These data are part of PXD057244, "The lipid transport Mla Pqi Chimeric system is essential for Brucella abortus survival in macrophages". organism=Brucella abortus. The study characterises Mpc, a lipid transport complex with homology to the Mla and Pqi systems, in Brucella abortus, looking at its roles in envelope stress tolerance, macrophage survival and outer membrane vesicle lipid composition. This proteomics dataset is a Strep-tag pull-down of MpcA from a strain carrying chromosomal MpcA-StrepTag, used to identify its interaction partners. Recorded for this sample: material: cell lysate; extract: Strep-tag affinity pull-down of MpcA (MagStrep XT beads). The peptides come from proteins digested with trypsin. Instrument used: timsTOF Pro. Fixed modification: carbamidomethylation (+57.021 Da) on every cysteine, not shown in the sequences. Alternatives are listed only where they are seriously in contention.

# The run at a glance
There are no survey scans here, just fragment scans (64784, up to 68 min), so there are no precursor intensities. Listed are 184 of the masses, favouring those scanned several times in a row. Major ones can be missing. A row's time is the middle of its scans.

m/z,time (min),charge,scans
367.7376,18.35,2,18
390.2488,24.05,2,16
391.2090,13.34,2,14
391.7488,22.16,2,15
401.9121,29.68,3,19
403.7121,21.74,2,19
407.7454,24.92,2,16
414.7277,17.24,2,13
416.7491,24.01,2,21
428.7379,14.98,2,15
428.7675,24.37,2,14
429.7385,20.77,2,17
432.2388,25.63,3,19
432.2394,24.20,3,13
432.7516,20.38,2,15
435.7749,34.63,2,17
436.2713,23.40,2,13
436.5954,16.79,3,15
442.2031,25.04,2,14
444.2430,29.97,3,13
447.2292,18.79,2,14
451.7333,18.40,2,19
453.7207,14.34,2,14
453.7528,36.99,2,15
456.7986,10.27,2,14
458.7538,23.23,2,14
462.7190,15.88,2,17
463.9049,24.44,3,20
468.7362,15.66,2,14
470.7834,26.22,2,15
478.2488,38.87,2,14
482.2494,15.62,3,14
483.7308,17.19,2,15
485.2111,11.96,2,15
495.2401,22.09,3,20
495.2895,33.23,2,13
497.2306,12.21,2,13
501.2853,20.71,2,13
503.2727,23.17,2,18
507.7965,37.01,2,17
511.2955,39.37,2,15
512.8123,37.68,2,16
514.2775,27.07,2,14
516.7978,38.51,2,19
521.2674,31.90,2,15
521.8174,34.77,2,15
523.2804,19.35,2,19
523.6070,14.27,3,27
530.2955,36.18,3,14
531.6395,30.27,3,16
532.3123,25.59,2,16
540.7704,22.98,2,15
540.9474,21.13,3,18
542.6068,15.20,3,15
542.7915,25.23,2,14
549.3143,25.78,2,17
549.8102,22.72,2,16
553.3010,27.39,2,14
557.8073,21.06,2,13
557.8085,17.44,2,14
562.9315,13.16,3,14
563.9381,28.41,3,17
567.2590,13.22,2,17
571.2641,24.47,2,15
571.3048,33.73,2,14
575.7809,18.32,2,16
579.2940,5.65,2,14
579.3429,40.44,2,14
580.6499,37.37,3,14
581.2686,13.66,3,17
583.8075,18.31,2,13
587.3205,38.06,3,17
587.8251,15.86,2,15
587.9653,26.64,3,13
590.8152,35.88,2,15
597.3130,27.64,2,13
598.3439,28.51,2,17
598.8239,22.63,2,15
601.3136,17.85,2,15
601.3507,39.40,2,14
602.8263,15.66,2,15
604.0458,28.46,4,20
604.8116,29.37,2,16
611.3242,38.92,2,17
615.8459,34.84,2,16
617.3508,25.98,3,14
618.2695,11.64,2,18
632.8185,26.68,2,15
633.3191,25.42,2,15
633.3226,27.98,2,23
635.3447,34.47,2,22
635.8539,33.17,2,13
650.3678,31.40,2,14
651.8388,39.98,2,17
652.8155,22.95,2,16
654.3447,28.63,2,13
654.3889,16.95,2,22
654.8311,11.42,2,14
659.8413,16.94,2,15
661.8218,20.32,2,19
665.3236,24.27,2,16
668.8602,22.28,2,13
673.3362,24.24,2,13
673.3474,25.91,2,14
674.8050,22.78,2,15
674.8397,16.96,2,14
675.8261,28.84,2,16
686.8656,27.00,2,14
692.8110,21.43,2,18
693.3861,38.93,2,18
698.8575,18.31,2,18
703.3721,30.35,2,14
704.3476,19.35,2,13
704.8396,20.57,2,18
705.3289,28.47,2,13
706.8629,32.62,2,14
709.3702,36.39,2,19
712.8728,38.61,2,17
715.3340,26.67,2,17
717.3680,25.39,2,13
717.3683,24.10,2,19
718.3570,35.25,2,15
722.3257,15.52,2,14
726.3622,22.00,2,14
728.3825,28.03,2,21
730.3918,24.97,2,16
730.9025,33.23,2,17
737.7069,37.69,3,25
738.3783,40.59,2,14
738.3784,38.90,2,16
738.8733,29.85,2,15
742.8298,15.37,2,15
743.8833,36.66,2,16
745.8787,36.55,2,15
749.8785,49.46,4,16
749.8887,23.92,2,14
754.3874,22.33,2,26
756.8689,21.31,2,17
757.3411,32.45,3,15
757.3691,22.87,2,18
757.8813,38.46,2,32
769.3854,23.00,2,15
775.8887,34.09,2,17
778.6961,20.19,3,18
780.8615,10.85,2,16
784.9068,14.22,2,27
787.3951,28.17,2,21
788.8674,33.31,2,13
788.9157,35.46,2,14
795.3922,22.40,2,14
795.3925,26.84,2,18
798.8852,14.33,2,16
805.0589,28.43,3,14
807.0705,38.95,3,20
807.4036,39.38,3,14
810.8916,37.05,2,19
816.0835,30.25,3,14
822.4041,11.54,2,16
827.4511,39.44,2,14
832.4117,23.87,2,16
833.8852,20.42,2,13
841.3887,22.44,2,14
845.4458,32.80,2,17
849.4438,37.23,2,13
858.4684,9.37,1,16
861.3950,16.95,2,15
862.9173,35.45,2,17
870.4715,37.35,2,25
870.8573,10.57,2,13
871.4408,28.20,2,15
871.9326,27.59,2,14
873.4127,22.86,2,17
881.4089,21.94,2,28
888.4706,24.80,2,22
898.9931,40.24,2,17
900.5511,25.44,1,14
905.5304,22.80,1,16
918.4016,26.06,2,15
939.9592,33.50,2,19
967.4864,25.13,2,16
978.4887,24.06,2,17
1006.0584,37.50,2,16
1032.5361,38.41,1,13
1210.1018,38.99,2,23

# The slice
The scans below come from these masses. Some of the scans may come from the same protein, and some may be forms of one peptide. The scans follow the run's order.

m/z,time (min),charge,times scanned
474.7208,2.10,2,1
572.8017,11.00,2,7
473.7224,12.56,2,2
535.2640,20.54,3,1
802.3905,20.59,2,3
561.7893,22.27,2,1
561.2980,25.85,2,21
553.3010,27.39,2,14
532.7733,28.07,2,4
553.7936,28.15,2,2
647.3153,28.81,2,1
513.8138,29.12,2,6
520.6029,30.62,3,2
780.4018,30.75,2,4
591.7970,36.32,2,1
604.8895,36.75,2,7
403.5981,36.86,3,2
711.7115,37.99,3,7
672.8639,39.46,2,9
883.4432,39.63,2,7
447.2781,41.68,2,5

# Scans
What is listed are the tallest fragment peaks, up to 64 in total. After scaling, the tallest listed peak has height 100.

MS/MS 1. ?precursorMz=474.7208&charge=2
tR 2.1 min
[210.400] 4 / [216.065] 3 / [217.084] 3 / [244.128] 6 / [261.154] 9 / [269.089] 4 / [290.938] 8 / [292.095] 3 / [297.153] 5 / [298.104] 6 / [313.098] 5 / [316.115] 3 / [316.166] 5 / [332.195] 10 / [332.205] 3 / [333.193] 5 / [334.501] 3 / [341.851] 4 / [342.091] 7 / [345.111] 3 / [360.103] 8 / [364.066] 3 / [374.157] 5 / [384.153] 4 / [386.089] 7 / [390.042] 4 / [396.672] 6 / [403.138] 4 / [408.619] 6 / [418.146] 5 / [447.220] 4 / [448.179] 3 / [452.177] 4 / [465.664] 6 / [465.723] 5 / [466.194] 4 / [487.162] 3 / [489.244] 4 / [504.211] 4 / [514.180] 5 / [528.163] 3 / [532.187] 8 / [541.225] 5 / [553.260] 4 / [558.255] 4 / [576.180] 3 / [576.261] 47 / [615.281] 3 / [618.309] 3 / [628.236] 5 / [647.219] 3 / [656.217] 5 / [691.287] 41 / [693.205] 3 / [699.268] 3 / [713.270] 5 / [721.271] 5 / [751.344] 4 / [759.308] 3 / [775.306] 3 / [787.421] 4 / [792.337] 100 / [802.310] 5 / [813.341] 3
Assignment: GVTDEDANK
Est. probability: 99%
Protein: Succinate--CoA ligase [ADP-forming] subunit beta (sucC, Q57AX2)
Identified fragments:
217.084: internal-TD
244.128: y2-NH3
261.154: y2
298.104: internal-EDA-H2O
316.115: internal-EDA
332.195: y3
342.091: internal-DED-H2O
360.103: internal-DED
396.672: y7++
447.220: y4
558.255: y5-H2O
576.261: y5
691.287: y6
775.306: y7-NH3
792.337: y7
802.310: b8

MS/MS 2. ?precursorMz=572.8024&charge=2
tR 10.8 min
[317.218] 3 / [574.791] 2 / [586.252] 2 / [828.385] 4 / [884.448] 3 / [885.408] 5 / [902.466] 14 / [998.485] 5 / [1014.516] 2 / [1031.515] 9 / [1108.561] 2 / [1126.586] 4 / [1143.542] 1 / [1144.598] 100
Assignment: LEGGAREDGLK
Est. probability: 99%
Protein: Succinate--CoA ligase [ADP-forming] subunit beta (sucC, Q57AX2)
Identified fragments:
317.218: y3
828.385: b8
884.448: y9-H2O
885.408: b9
902.466: y9
998.485: b10
1031.515: y10
1144.598: precursor

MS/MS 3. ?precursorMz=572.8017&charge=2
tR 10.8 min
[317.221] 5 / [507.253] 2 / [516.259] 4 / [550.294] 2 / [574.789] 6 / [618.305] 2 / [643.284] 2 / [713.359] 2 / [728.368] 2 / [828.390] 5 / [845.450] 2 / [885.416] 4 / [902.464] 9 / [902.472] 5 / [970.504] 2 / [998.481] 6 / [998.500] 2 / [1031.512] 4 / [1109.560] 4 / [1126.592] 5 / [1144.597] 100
The same precursor as scan 2 and at about the same time. The peaks in common include scan 2's b8, b9, b10, y3, y9 and y10.
Assignment: LEGGAREDGLK
Est. probability: 99%
Protein: Succinate--CoA ligase [ADP-forming] subunit beta (sucC, Q57AX2)
Identified fragments:
317.221: y3
507.253: y10-H2O++
516.259: y10++
713.359: b7
828.390: b8
845.450: y8
885.416: b9
902.472: y9
970.504: a10
998.481: b10
1031.512: y10
1144.597: precursor

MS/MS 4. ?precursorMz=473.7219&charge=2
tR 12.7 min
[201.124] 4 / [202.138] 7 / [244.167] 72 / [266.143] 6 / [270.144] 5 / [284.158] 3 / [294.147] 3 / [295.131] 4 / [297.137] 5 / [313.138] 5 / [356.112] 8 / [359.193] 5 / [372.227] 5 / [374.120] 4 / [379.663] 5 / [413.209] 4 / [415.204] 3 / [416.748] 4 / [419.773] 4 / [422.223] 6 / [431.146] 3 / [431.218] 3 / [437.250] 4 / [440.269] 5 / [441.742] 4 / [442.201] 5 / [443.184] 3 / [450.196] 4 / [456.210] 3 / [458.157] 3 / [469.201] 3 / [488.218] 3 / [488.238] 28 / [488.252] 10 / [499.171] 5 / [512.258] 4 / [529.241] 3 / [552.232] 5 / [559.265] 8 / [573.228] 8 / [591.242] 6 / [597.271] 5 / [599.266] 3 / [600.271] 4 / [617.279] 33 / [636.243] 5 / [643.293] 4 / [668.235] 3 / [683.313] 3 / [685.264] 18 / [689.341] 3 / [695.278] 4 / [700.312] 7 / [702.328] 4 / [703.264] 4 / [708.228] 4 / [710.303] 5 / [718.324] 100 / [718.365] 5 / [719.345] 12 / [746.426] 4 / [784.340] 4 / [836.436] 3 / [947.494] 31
Assignment: DLTEEDPK
Est. probability: 99%
Protein: Succinate--CoA ligase [ADP-forming] subunit beta (sucC, Q57AX2)
Identified fragments:
201.124: a2
244.167: y2
356.112: internal-EED-H2O
359.193: y3
374.120: internal-EED
488.238: y4
599.266: y5-H2O
617.279: y5
685.264: b6-H2O
700.312: y6-H2O
718.324: y6

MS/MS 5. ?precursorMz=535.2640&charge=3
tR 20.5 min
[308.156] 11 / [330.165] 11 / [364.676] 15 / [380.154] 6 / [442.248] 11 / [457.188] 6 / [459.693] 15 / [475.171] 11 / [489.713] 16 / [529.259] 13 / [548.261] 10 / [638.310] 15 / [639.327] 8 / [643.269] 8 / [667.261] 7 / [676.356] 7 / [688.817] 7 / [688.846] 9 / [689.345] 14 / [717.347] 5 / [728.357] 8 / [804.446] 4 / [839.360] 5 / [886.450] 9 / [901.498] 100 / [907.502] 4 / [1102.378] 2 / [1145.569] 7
Assignment: DLTEEDPKEIEASK
Est. probability: 90%
Protein: Succinate--CoA ligase [ADP-forming] subunit beta (sucC, Q57AX2)
Identified fragments:
330.165: b3
442.248: y8-H2O++
529.259: precursor-H2O+++
676.356: y6
804.446: y7
901.498: y8
1145.569: y10

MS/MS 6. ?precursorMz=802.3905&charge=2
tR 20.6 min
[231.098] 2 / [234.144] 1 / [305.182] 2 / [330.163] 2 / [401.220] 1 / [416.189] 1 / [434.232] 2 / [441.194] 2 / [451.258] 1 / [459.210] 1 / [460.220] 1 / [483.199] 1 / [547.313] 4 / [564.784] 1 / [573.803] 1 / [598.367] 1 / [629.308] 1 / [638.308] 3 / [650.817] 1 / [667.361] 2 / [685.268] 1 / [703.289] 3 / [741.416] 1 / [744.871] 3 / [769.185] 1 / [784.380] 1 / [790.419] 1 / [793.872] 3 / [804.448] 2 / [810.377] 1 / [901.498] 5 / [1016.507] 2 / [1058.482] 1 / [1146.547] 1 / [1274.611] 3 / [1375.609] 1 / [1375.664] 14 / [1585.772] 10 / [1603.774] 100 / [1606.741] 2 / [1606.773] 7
The same neutral mass as scan 5, in a different charge state and at about the same time. The peaks in common include scan 5's b3, y7 and y8.
Assignment: DLTEEDPKEIEASK
Est. probability: 99%
Protein: Succinate--CoA ligase [ADP-forming] subunit beta (sucC, Q57AX2)
Identified fragments:
234.144: y2
305.182: y3
330.163: b3
434.232: y4
441.194: b4-H2O
451.258: y8++
459.210: b4
547.313: y5
564.784: y10-NH3++
629.308: y11-NH3++
685.268: b6-H2O
703.289: b6
744.871: y13++
793.872: precursor-NH3++
804.448: y7
901.498: y8
1016.507: y9
1274.611: y11
1375.664: y12
1603.774: precursor

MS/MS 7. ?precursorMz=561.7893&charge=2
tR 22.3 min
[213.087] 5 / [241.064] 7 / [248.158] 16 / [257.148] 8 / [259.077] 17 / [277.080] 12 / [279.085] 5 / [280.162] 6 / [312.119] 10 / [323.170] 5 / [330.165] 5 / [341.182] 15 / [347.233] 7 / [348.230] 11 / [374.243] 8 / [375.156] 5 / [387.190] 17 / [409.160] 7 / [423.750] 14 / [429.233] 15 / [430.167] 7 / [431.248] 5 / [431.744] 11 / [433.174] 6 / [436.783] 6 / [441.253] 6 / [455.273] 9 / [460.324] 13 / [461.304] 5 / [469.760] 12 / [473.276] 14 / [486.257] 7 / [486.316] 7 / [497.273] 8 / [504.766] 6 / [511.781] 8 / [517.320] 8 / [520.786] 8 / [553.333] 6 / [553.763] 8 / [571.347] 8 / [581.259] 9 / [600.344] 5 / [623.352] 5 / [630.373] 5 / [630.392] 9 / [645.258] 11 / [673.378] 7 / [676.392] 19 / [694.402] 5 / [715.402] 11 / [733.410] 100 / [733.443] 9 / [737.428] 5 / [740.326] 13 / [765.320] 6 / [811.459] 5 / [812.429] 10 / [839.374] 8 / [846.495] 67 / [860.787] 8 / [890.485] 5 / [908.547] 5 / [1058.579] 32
Assignment: EM(+15.99)LGN(+0.98)TLVTK
Est. probability: 90%
Protein: Succinate--CoA ligase [ADP-forming] subunit beta (sucC, Q57AX2)
Identified fragments:
213.087: b2-CH4SO
248.158: y2
259.077: b2-H2O
277.080: b2
330.165: internal-N(+0.98)TL
347.233: y3
387.190: internal-LGN(+0.98)T
423.750: y8++
429.233: internal-N(+0.98)TLV
433.174: internal-M(+15.99)LGN(+0.98)
497.273: y9++
645.258: b6-H2O
676.392: y6
715.402: y7-H2O
733.410: y7
846.495: y8

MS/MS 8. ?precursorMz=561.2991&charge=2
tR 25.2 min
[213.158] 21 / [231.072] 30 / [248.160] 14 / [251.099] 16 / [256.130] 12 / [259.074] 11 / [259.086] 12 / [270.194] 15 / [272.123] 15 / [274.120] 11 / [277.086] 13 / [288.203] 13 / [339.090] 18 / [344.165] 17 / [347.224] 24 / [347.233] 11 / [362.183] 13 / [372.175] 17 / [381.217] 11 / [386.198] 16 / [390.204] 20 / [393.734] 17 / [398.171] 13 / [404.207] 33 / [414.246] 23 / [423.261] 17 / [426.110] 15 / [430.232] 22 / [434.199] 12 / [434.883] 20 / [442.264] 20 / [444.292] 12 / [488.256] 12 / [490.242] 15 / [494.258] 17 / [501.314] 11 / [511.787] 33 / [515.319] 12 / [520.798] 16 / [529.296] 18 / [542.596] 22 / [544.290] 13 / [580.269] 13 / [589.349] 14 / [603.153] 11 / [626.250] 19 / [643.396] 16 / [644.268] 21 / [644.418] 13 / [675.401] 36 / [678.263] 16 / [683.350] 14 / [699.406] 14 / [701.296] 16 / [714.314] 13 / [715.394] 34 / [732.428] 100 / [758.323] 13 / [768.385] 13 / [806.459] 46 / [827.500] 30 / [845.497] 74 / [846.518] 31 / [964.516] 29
Relative to scan 7, this peptide measures about 0.98 Da lighter. Recurring here: that scan's b2, y2 and y3. Moved by the same mass, divided by the ion's charge: that scan's y6 to 675.401, y7 to 732.428, y8 to 845.497, y8++ to 423.261.
Assignment: EM(+15.99)LGNTLVTK
Est. probability: 99%
Protein: Succinate--CoA ligase [ADP-forming] subunit beta (sucC, Q57AX2)
Identified fragments:
248.160: y2
259.074: b2-H2O
277.086: b2
347.233: y3
414.246: y8-H2O++
423.261: y8++
488.256: y9-NH3++
529.296: precursor-CH4SO++
644.268: b6-H2O
675.401: y6
715.394: y7-NH3
732.428: y7
827.500: y8-H2O
845.497: y8

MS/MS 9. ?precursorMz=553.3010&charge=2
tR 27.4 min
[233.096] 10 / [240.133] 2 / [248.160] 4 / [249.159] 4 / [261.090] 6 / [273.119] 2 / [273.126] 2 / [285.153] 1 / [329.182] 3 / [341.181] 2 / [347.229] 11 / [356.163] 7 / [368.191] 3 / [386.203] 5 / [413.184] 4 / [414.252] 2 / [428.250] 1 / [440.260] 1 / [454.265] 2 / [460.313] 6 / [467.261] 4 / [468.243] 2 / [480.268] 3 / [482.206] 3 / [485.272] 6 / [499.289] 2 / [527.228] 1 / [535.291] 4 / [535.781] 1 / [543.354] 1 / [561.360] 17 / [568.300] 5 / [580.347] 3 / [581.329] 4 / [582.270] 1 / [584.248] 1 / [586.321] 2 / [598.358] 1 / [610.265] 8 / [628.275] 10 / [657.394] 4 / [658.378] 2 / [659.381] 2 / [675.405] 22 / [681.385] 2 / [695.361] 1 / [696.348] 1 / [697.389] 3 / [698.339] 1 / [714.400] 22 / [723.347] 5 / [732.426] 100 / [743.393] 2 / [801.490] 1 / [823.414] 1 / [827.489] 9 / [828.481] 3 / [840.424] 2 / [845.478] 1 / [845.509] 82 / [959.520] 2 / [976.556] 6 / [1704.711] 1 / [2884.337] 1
Relative to scan 8, this peptide measures about 16.00 Da lighter. The peaks in common include scan 8's y2, y3, y6, y7 and y8. Moved by the same mass: scan 8's b2 to 261.090.
Assignment: EMLGNTLVTK
Est. probability: 99%
Protein: Succinate--CoA ligase [ADP-forming] subunit beta (sucC, Q57AX2)
Identified fragments:
233.096: a2
248.160: y2
261.090: b2
273.119: internal-GNT
285.153: internal-LGN
329.182: internal-NTL
347.229: y3
356.163: b3-H2O
386.203: internal-LGNT
413.184: b4-H2O
414.252: y8-H2O++
428.250: internal-NTLV
460.313: y4
480.268: y9-NH3++
527.228: b5-H2O
543.354: y5-H2O
561.360: y5
628.275: b6-H2O
657.394: y6-H2O
658.378: y6-NH3
675.405: y6
732.426: y7
828.481: y8-NH3
840.424: b8-H2O
845.509: y8
959.520: y9-NH3
976.556: y9

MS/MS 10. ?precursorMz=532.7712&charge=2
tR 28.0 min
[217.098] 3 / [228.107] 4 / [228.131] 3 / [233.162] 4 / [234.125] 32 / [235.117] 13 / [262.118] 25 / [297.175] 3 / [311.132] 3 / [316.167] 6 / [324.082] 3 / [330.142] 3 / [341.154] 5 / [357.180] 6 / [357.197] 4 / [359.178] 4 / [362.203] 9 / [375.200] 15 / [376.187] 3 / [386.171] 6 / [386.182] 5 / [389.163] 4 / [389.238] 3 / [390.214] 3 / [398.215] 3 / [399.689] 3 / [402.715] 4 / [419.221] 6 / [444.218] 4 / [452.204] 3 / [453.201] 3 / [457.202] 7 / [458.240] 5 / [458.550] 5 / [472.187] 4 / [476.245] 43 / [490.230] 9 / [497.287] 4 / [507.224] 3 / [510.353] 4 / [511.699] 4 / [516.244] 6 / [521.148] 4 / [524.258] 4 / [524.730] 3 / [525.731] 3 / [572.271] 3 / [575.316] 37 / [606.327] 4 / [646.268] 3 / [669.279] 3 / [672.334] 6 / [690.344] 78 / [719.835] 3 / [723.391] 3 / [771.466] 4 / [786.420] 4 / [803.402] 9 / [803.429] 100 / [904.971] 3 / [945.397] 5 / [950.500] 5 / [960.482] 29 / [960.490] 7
Assignment: NFLDVGGGASK
Est. probability: 99%
Protein: Succinate--CoA ligase [ADP-forming] subunit beta (sucC, Q57AX2)
Identified fragments:
234.125: a2
262.118: b2
357.197: b3-H2O
362.203: y4
375.200: b3
376.187: internal-FLD
419.221: y5
458.240: y6-H2O
476.245: y6
490.230: b4
524.258: precursor-NH3++
572.271: b5-NH3
575.316: y7
672.334: y8-H2O
690.344: y8
803.429: y9
950.500: y10

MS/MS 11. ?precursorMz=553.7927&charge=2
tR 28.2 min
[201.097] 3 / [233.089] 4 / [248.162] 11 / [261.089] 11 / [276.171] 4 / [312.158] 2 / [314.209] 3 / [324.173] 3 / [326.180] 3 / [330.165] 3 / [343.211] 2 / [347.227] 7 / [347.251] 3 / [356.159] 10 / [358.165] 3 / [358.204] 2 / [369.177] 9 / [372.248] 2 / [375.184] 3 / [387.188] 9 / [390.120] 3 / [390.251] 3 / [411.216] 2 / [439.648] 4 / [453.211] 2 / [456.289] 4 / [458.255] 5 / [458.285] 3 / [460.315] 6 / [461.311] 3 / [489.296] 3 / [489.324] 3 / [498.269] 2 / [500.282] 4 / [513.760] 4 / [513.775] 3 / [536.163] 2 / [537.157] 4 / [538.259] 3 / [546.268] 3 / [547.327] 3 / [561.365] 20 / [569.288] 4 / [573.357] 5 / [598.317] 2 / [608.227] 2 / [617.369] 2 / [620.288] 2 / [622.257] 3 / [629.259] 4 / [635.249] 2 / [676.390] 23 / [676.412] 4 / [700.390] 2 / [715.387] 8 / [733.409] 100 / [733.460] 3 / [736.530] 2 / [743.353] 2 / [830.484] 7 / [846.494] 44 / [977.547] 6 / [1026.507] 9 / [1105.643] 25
Against scan 9, the neutral mass is about 0.98 Da heavier. The peaks in common include scan 9's b2, y2, y3, y4 and y5. Shifted by that mass: scan 9's y6 to 676.390, y7 to 733.409, y8 to 846.494, y9 to 977.547.
Assignment: EMLGN(+0.98)TLVTK
Est. probability: 99%
Protein: Succinate--CoA ligase [ADP-forming] subunit beta (sucC, Q57AX2)
Identified fragments:
248.162: y2
261.089: b2
312.158: internal-N(+0.98)TL-H2O
314.209: internal-TLV
330.165: internal-N(+0.98)TL
347.227: y3
356.159: b3-H2O
358.204: y7-H2O++
387.188: internal-LGN(+0.98)T
460.315: y4
561.365: y5
629.259: b6-H2O
676.390: y6
715.387: y7-H2O
733.409: y7
846.494: y8
977.547: y9

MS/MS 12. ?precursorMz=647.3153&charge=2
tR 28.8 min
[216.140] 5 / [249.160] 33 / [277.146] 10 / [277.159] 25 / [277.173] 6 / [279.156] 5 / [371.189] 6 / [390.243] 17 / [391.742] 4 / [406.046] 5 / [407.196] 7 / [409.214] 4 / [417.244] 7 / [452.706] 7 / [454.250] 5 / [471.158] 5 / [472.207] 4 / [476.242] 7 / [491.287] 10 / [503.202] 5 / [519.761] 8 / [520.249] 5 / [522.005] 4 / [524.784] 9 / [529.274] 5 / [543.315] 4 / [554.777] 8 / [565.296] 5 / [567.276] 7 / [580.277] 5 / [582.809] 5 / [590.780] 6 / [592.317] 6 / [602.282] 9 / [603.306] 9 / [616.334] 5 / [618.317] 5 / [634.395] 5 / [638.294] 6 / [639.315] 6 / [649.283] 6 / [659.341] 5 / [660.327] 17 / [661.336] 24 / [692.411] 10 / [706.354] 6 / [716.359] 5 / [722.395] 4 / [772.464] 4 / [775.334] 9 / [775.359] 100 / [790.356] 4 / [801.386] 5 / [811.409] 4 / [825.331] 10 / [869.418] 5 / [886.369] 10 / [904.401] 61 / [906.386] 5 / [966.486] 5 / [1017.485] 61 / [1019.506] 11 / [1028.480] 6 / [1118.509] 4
Assignment: LYIEDGADIER
Est. probability: 90%
Protein: Succinate--CoA ligase [ADP-forming] subunit beta (sucC, Q57AX2)
Identified fragments:
249.160: a2
277.159: b2
390.243: b3
417.244: y3
452.706: y8++
590.780: y10++
603.306: y5
660.327: y6
775.359: y7
904.401: y8
1017.485: y9

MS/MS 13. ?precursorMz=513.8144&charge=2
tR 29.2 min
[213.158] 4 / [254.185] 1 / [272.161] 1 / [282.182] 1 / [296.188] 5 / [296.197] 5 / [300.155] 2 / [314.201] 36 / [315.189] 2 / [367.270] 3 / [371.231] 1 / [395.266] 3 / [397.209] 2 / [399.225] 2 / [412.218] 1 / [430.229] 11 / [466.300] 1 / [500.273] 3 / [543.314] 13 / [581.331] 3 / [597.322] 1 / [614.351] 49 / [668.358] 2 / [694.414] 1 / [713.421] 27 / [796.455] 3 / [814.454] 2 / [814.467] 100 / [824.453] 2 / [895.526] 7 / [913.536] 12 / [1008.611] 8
Assignment: IVTVAIDPAK
Est. probability: 99%
Protein: Succinate--CoA ligase [ADP-forming] subunit beta (sucC, Q57AX2)
Identified fragments:
213.158: b2
272.161: y5++
296.197: b3-H2O
300.155: internal-AID
371.231: internal-VTVA
395.266: b4-H2O
397.209: internal-AIDP
399.225: y8-NH3++
412.218: y4-H2O
430.229: y4
466.300: b5-H2O
543.314: y5
597.322: y6-NH3
614.351: y6
694.414: b7-H2O
713.421: y7
796.455: y8-H2O
814.467: y8
895.526: y9-H2O
913.536: y9

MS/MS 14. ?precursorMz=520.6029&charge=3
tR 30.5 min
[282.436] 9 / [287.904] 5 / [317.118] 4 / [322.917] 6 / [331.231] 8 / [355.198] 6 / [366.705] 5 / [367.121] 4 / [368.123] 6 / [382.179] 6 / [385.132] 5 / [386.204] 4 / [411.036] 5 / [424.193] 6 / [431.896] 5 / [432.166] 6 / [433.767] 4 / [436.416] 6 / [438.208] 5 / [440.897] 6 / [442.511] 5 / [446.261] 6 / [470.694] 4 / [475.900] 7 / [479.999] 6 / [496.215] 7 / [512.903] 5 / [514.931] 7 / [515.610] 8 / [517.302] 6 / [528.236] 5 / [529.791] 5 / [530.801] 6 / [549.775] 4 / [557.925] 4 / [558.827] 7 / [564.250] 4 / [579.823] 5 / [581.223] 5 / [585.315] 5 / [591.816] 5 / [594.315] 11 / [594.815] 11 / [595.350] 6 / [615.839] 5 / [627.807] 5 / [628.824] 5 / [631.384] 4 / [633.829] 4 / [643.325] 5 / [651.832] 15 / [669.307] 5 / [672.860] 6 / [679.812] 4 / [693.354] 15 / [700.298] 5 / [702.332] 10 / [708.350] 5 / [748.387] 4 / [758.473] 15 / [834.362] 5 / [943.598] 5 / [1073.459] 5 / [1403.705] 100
Assignment: GVTDEDANKLADALK
Est. probability: 99%
Protein: Succinate--CoA ligase [ADP-forming] subunit beta (sucC, Q57AX2)
Identified fragments:
331.231: y3
446.261: y4
514.931: precursor-NH3+++
517.302: y5
529.791: y10++
585.315: y11-H2O++
594.315: y11++
594.815: y11++ 13C
643.325: y12-NH3++
651.832: y12++
693.354: y13-H2O++
758.473: y7
1403.705: y13

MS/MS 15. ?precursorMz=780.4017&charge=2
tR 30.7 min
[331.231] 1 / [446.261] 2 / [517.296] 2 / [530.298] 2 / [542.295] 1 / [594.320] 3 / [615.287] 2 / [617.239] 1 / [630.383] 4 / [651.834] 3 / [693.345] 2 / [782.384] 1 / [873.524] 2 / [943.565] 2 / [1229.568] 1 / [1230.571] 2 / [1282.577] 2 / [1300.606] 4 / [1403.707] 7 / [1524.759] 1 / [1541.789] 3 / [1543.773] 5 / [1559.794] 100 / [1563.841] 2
Same neutral mass as scan 14, at another charge and at about the same time. Shared peaks include scan 14's y3, y4, y5, y11++, y12++ and y13.
Assignment: GVTDEDANKLADALK
Est. probability: 99%
Protein: Succinate--CoA ligase [ADP-forming] subunit beta (sucC, Q57AX2)
Identified fragments:
331.231: y3
446.261: y4
517.296: y5
594.320: y11++
615.287: b12++
617.239: b6
630.383: y6
651.834: y12++
693.345: y13-H2O++
943.565: y9
1229.568: b12
1282.577: b13-H2O
1300.606: b13
1403.707: y13
1559.794: precursor

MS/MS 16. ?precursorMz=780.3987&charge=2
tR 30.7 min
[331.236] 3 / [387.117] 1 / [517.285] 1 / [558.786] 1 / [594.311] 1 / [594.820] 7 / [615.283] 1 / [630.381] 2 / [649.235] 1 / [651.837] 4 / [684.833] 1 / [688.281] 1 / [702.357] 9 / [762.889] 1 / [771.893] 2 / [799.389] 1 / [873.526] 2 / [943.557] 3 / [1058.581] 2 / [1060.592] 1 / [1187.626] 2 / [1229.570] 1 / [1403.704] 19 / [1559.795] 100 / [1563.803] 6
The same neutral mass as scan 14, in a different charge state and at about the same time. Recurring here: scan 14's y3, y11++, y12++ and y13.
Assignment: GVTDEDANKLADALK
Est. probability: 99%
Protein: Succinate--CoA ligase [ADP-forming] subunit beta (sucC, Q57AX2)
Identified fragments:
331.236: y3
594.311: y11++
615.283: b12++
630.381: y6
651.837: y12++
688.281: b7
702.357: y13++
771.893: precursor-NH3++
943.557: y9
1058.581: y10
1187.626: y11
1229.570: b12
1403.704: y13
1559.795: precursor

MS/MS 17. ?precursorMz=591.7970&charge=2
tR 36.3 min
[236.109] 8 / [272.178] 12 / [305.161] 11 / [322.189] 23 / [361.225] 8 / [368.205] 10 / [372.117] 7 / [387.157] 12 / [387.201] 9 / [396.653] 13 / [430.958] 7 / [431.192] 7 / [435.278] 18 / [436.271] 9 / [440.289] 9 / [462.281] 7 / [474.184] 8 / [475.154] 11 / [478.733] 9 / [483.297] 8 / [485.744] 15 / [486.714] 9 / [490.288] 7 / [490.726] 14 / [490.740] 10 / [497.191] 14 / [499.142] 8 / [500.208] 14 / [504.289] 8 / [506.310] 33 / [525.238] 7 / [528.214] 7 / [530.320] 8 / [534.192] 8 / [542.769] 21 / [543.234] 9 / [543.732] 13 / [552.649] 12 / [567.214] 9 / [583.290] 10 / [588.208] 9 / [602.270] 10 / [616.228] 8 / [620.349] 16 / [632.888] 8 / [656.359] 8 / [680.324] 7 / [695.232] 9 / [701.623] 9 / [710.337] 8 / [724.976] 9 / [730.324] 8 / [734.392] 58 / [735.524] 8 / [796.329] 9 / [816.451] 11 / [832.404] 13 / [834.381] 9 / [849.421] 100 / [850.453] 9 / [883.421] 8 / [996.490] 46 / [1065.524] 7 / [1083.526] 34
Assignment: VSFDNNALFR
Est. probability: 99%
Protein: Succinate--CoA ligase [ADP-forming] subunit beta (sucC, Q57AX2)
Identified fragments:
305.161: y2-NH3
322.189: y2
431.192: b4-H2O
435.278: y3
506.310: y4
583.290: precursor-NH3++
620.349: y5
730.324: b7-H2O
734.392: y6
832.404: y7-NH3
849.421: y7
996.490: y8
1065.524: y9-H2O
1083.526: y9

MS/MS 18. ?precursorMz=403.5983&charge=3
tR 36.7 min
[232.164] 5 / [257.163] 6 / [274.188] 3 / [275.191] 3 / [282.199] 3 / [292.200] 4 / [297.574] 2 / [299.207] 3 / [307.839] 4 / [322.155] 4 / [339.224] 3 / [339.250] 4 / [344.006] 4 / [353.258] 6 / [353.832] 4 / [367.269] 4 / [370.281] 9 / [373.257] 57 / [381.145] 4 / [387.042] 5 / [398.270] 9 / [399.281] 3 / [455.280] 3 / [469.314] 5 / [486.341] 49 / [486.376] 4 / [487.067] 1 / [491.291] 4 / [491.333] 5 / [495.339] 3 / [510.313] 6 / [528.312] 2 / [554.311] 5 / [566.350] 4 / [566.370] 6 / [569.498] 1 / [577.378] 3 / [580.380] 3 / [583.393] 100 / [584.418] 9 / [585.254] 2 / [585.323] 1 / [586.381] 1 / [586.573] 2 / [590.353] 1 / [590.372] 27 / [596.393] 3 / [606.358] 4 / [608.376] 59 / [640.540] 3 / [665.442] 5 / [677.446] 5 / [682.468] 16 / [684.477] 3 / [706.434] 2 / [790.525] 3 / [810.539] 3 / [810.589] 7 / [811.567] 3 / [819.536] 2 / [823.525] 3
Assignment: EVGLKVPLVVR
Est. probability: 99%
Protein: Succinate--CoA ligase [ADP-forming] subunit beta (sucC, Q57AX2)
Identified fragments:
257.163: y2-NH3
274.188: y2
292.200: y5++
299.207: internal-GLK
373.257: y3
469.314: y4-NH3
486.341: y4
566.370: y5-NH3
583.393: y5
608.376: b6-H2O
665.442: y6-NH3
682.468: y6

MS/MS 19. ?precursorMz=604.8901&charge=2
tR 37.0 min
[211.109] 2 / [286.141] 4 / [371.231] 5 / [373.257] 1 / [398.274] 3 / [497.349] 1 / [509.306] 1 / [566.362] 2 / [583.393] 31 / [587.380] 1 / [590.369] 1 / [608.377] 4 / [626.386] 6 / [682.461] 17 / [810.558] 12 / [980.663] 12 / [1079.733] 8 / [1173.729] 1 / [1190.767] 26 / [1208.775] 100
Same neutral mass as scan 18, at another charge and at about the same time. Shared peaks include that scan's y3, y5 and y6.
Assignment: EVGLKVPLVVR
Est. probability: 99%
Protein: Succinate--CoA ligase [ADP-forming] subunit beta (sucC, Q57AX2)
Identified fragments:
211.109: b2-H2O
286.141: b3
373.257: y3
509.306: b5-H2O
566.362: y5-NH3
583.393: y5
608.377: b6-H2O
626.386: b6
682.461: y6
810.558: y7
980.663: y9
1079.733: y10
1208.775: precursor

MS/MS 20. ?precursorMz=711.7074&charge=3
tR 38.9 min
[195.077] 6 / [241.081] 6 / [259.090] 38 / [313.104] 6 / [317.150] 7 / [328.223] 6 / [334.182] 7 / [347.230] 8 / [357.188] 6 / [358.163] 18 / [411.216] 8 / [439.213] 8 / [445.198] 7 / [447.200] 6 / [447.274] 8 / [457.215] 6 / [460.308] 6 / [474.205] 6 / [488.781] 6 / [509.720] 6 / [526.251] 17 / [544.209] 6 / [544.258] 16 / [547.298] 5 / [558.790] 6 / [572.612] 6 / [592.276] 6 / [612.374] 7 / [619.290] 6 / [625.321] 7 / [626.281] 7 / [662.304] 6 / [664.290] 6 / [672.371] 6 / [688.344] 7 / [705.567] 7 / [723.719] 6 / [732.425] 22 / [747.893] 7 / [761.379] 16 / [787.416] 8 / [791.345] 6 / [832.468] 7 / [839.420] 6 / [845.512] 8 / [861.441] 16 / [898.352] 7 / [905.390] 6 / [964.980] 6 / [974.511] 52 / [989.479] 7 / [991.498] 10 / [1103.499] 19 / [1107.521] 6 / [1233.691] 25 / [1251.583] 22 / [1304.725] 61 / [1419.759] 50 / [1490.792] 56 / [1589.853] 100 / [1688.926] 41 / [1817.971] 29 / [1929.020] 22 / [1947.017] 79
Compared with scan 9, this peptide measures about 1027.51 Da heavier. Shared peaks include that scan's y3, y4, y7 and y8.
Assignment: SVEEVVAN(+0.98)AKEMLGNTLVTK
Est. probability: 98%
Protein: Succinate--CoA ligase [ADP-forming] subunit beta (sucC, Q57AX2)
Identified fragments:
347.230: y3
358.163: internal-VEE
445.198: b4
460.308: y4
488.781: y9++
526.251: b5-H2O
544.258: b5
625.321: b6-H2O
732.425: y7
845.512: y8
1233.691: y11
1304.725: y12
1419.759: y13
1490.792: y14
1589.853: y15
1688.926: y16
1817.971: y17
1929.020: y18-H2O
1947.017: y18

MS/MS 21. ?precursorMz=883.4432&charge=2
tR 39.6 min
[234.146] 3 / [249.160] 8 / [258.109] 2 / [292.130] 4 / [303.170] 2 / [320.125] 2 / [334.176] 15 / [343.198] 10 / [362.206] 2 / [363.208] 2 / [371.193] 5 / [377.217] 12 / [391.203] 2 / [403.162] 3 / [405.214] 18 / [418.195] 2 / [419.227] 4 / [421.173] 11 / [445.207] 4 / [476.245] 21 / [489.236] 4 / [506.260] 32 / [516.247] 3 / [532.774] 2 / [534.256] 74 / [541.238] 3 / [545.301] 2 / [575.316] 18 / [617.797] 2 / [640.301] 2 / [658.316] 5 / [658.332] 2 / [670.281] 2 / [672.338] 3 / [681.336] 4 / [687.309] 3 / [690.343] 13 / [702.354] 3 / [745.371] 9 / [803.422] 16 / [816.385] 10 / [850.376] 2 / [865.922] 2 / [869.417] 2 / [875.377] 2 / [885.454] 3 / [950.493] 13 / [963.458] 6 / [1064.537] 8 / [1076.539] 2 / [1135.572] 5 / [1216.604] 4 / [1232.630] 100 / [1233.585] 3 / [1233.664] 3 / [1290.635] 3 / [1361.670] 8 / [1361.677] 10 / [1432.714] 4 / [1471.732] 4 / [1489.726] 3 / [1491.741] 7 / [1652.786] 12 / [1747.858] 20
Against scan 10, this peptide measures about 701.34 Da heavier. Recurring here: scan 10's y4, y5, y6, y7, y8, y9 and y10. Shifted by that mass: that scan's b2 to 963.458 (b9 here), b3 to 1076.539 (b10 here).
Assignment: LYGAEPANFLDVGGGASK
Est. probability: 99%
Protein: Succinate--CoA ligase [ADP-forming] subunit beta (sucC, Q57AX2)
Identified fragments:
234.146: y2
249.160: a2
258.109: internal-GAE
292.130: internal-YGA
334.176: b3
362.206: y4
377.217: a4
405.214: b4
419.227: y5
421.173: internal-YGAE
476.245: y6
506.260: a5
516.247: b5-H2O
532.774: y11++
534.256: b5
575.316: y7
658.316: internal-PANFLD
672.338: y8-H2O
681.336: y14++
690.343: y8
702.354: b7
745.371: y16++
803.422: y9
816.385: b8
950.493: y10
963.458: b9
1064.537: y11
1076.539: b10
1135.572: y12
1232.630: y13
1290.635: b12
1361.670: y14
1432.714: y15
1471.732: y16-H2O
1489.726: y16
1652.786: y17

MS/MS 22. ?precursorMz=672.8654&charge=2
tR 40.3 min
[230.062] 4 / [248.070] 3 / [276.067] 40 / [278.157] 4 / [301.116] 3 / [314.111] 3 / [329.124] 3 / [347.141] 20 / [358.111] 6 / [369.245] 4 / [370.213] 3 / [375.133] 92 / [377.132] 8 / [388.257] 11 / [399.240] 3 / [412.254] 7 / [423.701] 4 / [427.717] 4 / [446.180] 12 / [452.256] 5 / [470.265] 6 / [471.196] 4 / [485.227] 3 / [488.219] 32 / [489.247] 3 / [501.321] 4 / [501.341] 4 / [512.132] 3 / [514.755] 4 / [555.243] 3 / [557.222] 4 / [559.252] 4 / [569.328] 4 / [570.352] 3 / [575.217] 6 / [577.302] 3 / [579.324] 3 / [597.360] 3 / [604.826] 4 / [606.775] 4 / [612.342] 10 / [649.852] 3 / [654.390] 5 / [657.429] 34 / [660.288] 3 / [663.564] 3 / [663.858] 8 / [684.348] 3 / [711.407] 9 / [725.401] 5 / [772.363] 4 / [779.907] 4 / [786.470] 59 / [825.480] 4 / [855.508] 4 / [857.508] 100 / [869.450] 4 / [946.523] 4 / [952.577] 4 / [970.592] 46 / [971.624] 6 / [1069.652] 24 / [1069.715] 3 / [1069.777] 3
Assignment: CDVIAEGVIAAVK
Est. probability: 99%
Protein: Succinate--CoA ligase [ADP-forming] subunit beta (sucC, Q57AX2)
Identified fragments:
248.070: a2
276.067: b2
347.141: a3
375.133: b3
388.257: y4
488.219: b4
501.341: y5
559.252: b5
657.429: y7
663.858: precursor-H2O++
786.470: y8
857.508: y9
952.577: y10-H2O
970.592: y10
1069.652: y11

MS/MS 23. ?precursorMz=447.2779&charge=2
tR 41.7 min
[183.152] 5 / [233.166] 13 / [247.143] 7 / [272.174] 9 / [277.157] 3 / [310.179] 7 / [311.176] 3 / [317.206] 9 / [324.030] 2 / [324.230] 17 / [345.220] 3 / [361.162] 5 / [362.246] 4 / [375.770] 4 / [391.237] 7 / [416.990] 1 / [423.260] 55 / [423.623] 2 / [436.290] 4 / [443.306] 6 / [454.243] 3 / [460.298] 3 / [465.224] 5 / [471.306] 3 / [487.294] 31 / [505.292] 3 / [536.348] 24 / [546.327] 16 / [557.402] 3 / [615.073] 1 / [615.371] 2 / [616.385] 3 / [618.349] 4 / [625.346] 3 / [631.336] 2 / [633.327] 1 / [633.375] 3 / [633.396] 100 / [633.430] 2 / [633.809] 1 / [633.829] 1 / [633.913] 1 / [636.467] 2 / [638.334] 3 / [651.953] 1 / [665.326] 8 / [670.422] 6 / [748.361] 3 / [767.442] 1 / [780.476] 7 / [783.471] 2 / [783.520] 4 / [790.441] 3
Assignment: LFPILYK
Est. probability: 99%
Protein: Succinate--CoA ligase [ADP-forming] subunit beta (sucC, Q57AX2)
Identified fragments:
233.166: a2
277.157: internal-LY
310.179: y2
317.206: y5++
324.230: internal-PIL
423.260: y3
443.306: a4
471.306: b4
487.294: internal-PILY
536.348: y4
616.385: y5-NH3
633.396: y5
780.476: y6

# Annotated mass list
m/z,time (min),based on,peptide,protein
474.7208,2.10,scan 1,GVTDEDANK,sucC
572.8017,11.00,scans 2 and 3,LEGGAREDGLK,sucC
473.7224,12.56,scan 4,DLTEEDPK,sucC
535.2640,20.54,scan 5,DLTEEDPKEIEASK,sucC
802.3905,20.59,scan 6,DLTEEDPKEIEASK,sucC
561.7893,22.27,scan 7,EM(+15.99)LGN(+0.98)TLVTK,sucC
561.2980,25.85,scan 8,EM(+15.99)LGNTLVTK,sucC
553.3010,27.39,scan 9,EMLGNTLVTK,sucC
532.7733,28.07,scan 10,NFLDVGGGASK,sucC
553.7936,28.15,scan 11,EMLGN(+0.98)TLVTK,sucC
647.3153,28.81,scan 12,LYIEDGADIER,sucC
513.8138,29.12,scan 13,IVTVAIDPAK,sucC
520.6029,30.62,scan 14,GVTDEDANKLADALK,sucC
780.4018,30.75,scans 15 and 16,GVTDEDANKLADALK,sucC
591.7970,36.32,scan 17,VSFDNNALFR,sucC
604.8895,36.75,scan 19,EVGLKVPLVVR,sucC
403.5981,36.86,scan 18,EVGLKVPLVVR,sucC
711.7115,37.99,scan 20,SVEEVVAN(+0.98)AKEMLGNTLVTK,sucC
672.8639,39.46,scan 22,CDVIAEGVIAAVK,sucC
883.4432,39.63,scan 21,LYGAEPANFLDVGGGASK,sucC
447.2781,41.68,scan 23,LFPILYK,sucC

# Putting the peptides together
- Scans 1, 2, 3, 4, 5, 6, 7, 8, 9, 10, 11, 12, 13, 14, 15, 16, 17, 18, 19, 20, 21, 22 and 23: 15 peptides of Succinate--CoA ligase [ADP-forming] subunit beta (sucC, Q57AX2). These scans cover residues 75-94, 106-116, 154-196, 226-235, 244-257, 288-305 and 335-358 of its 398 residues.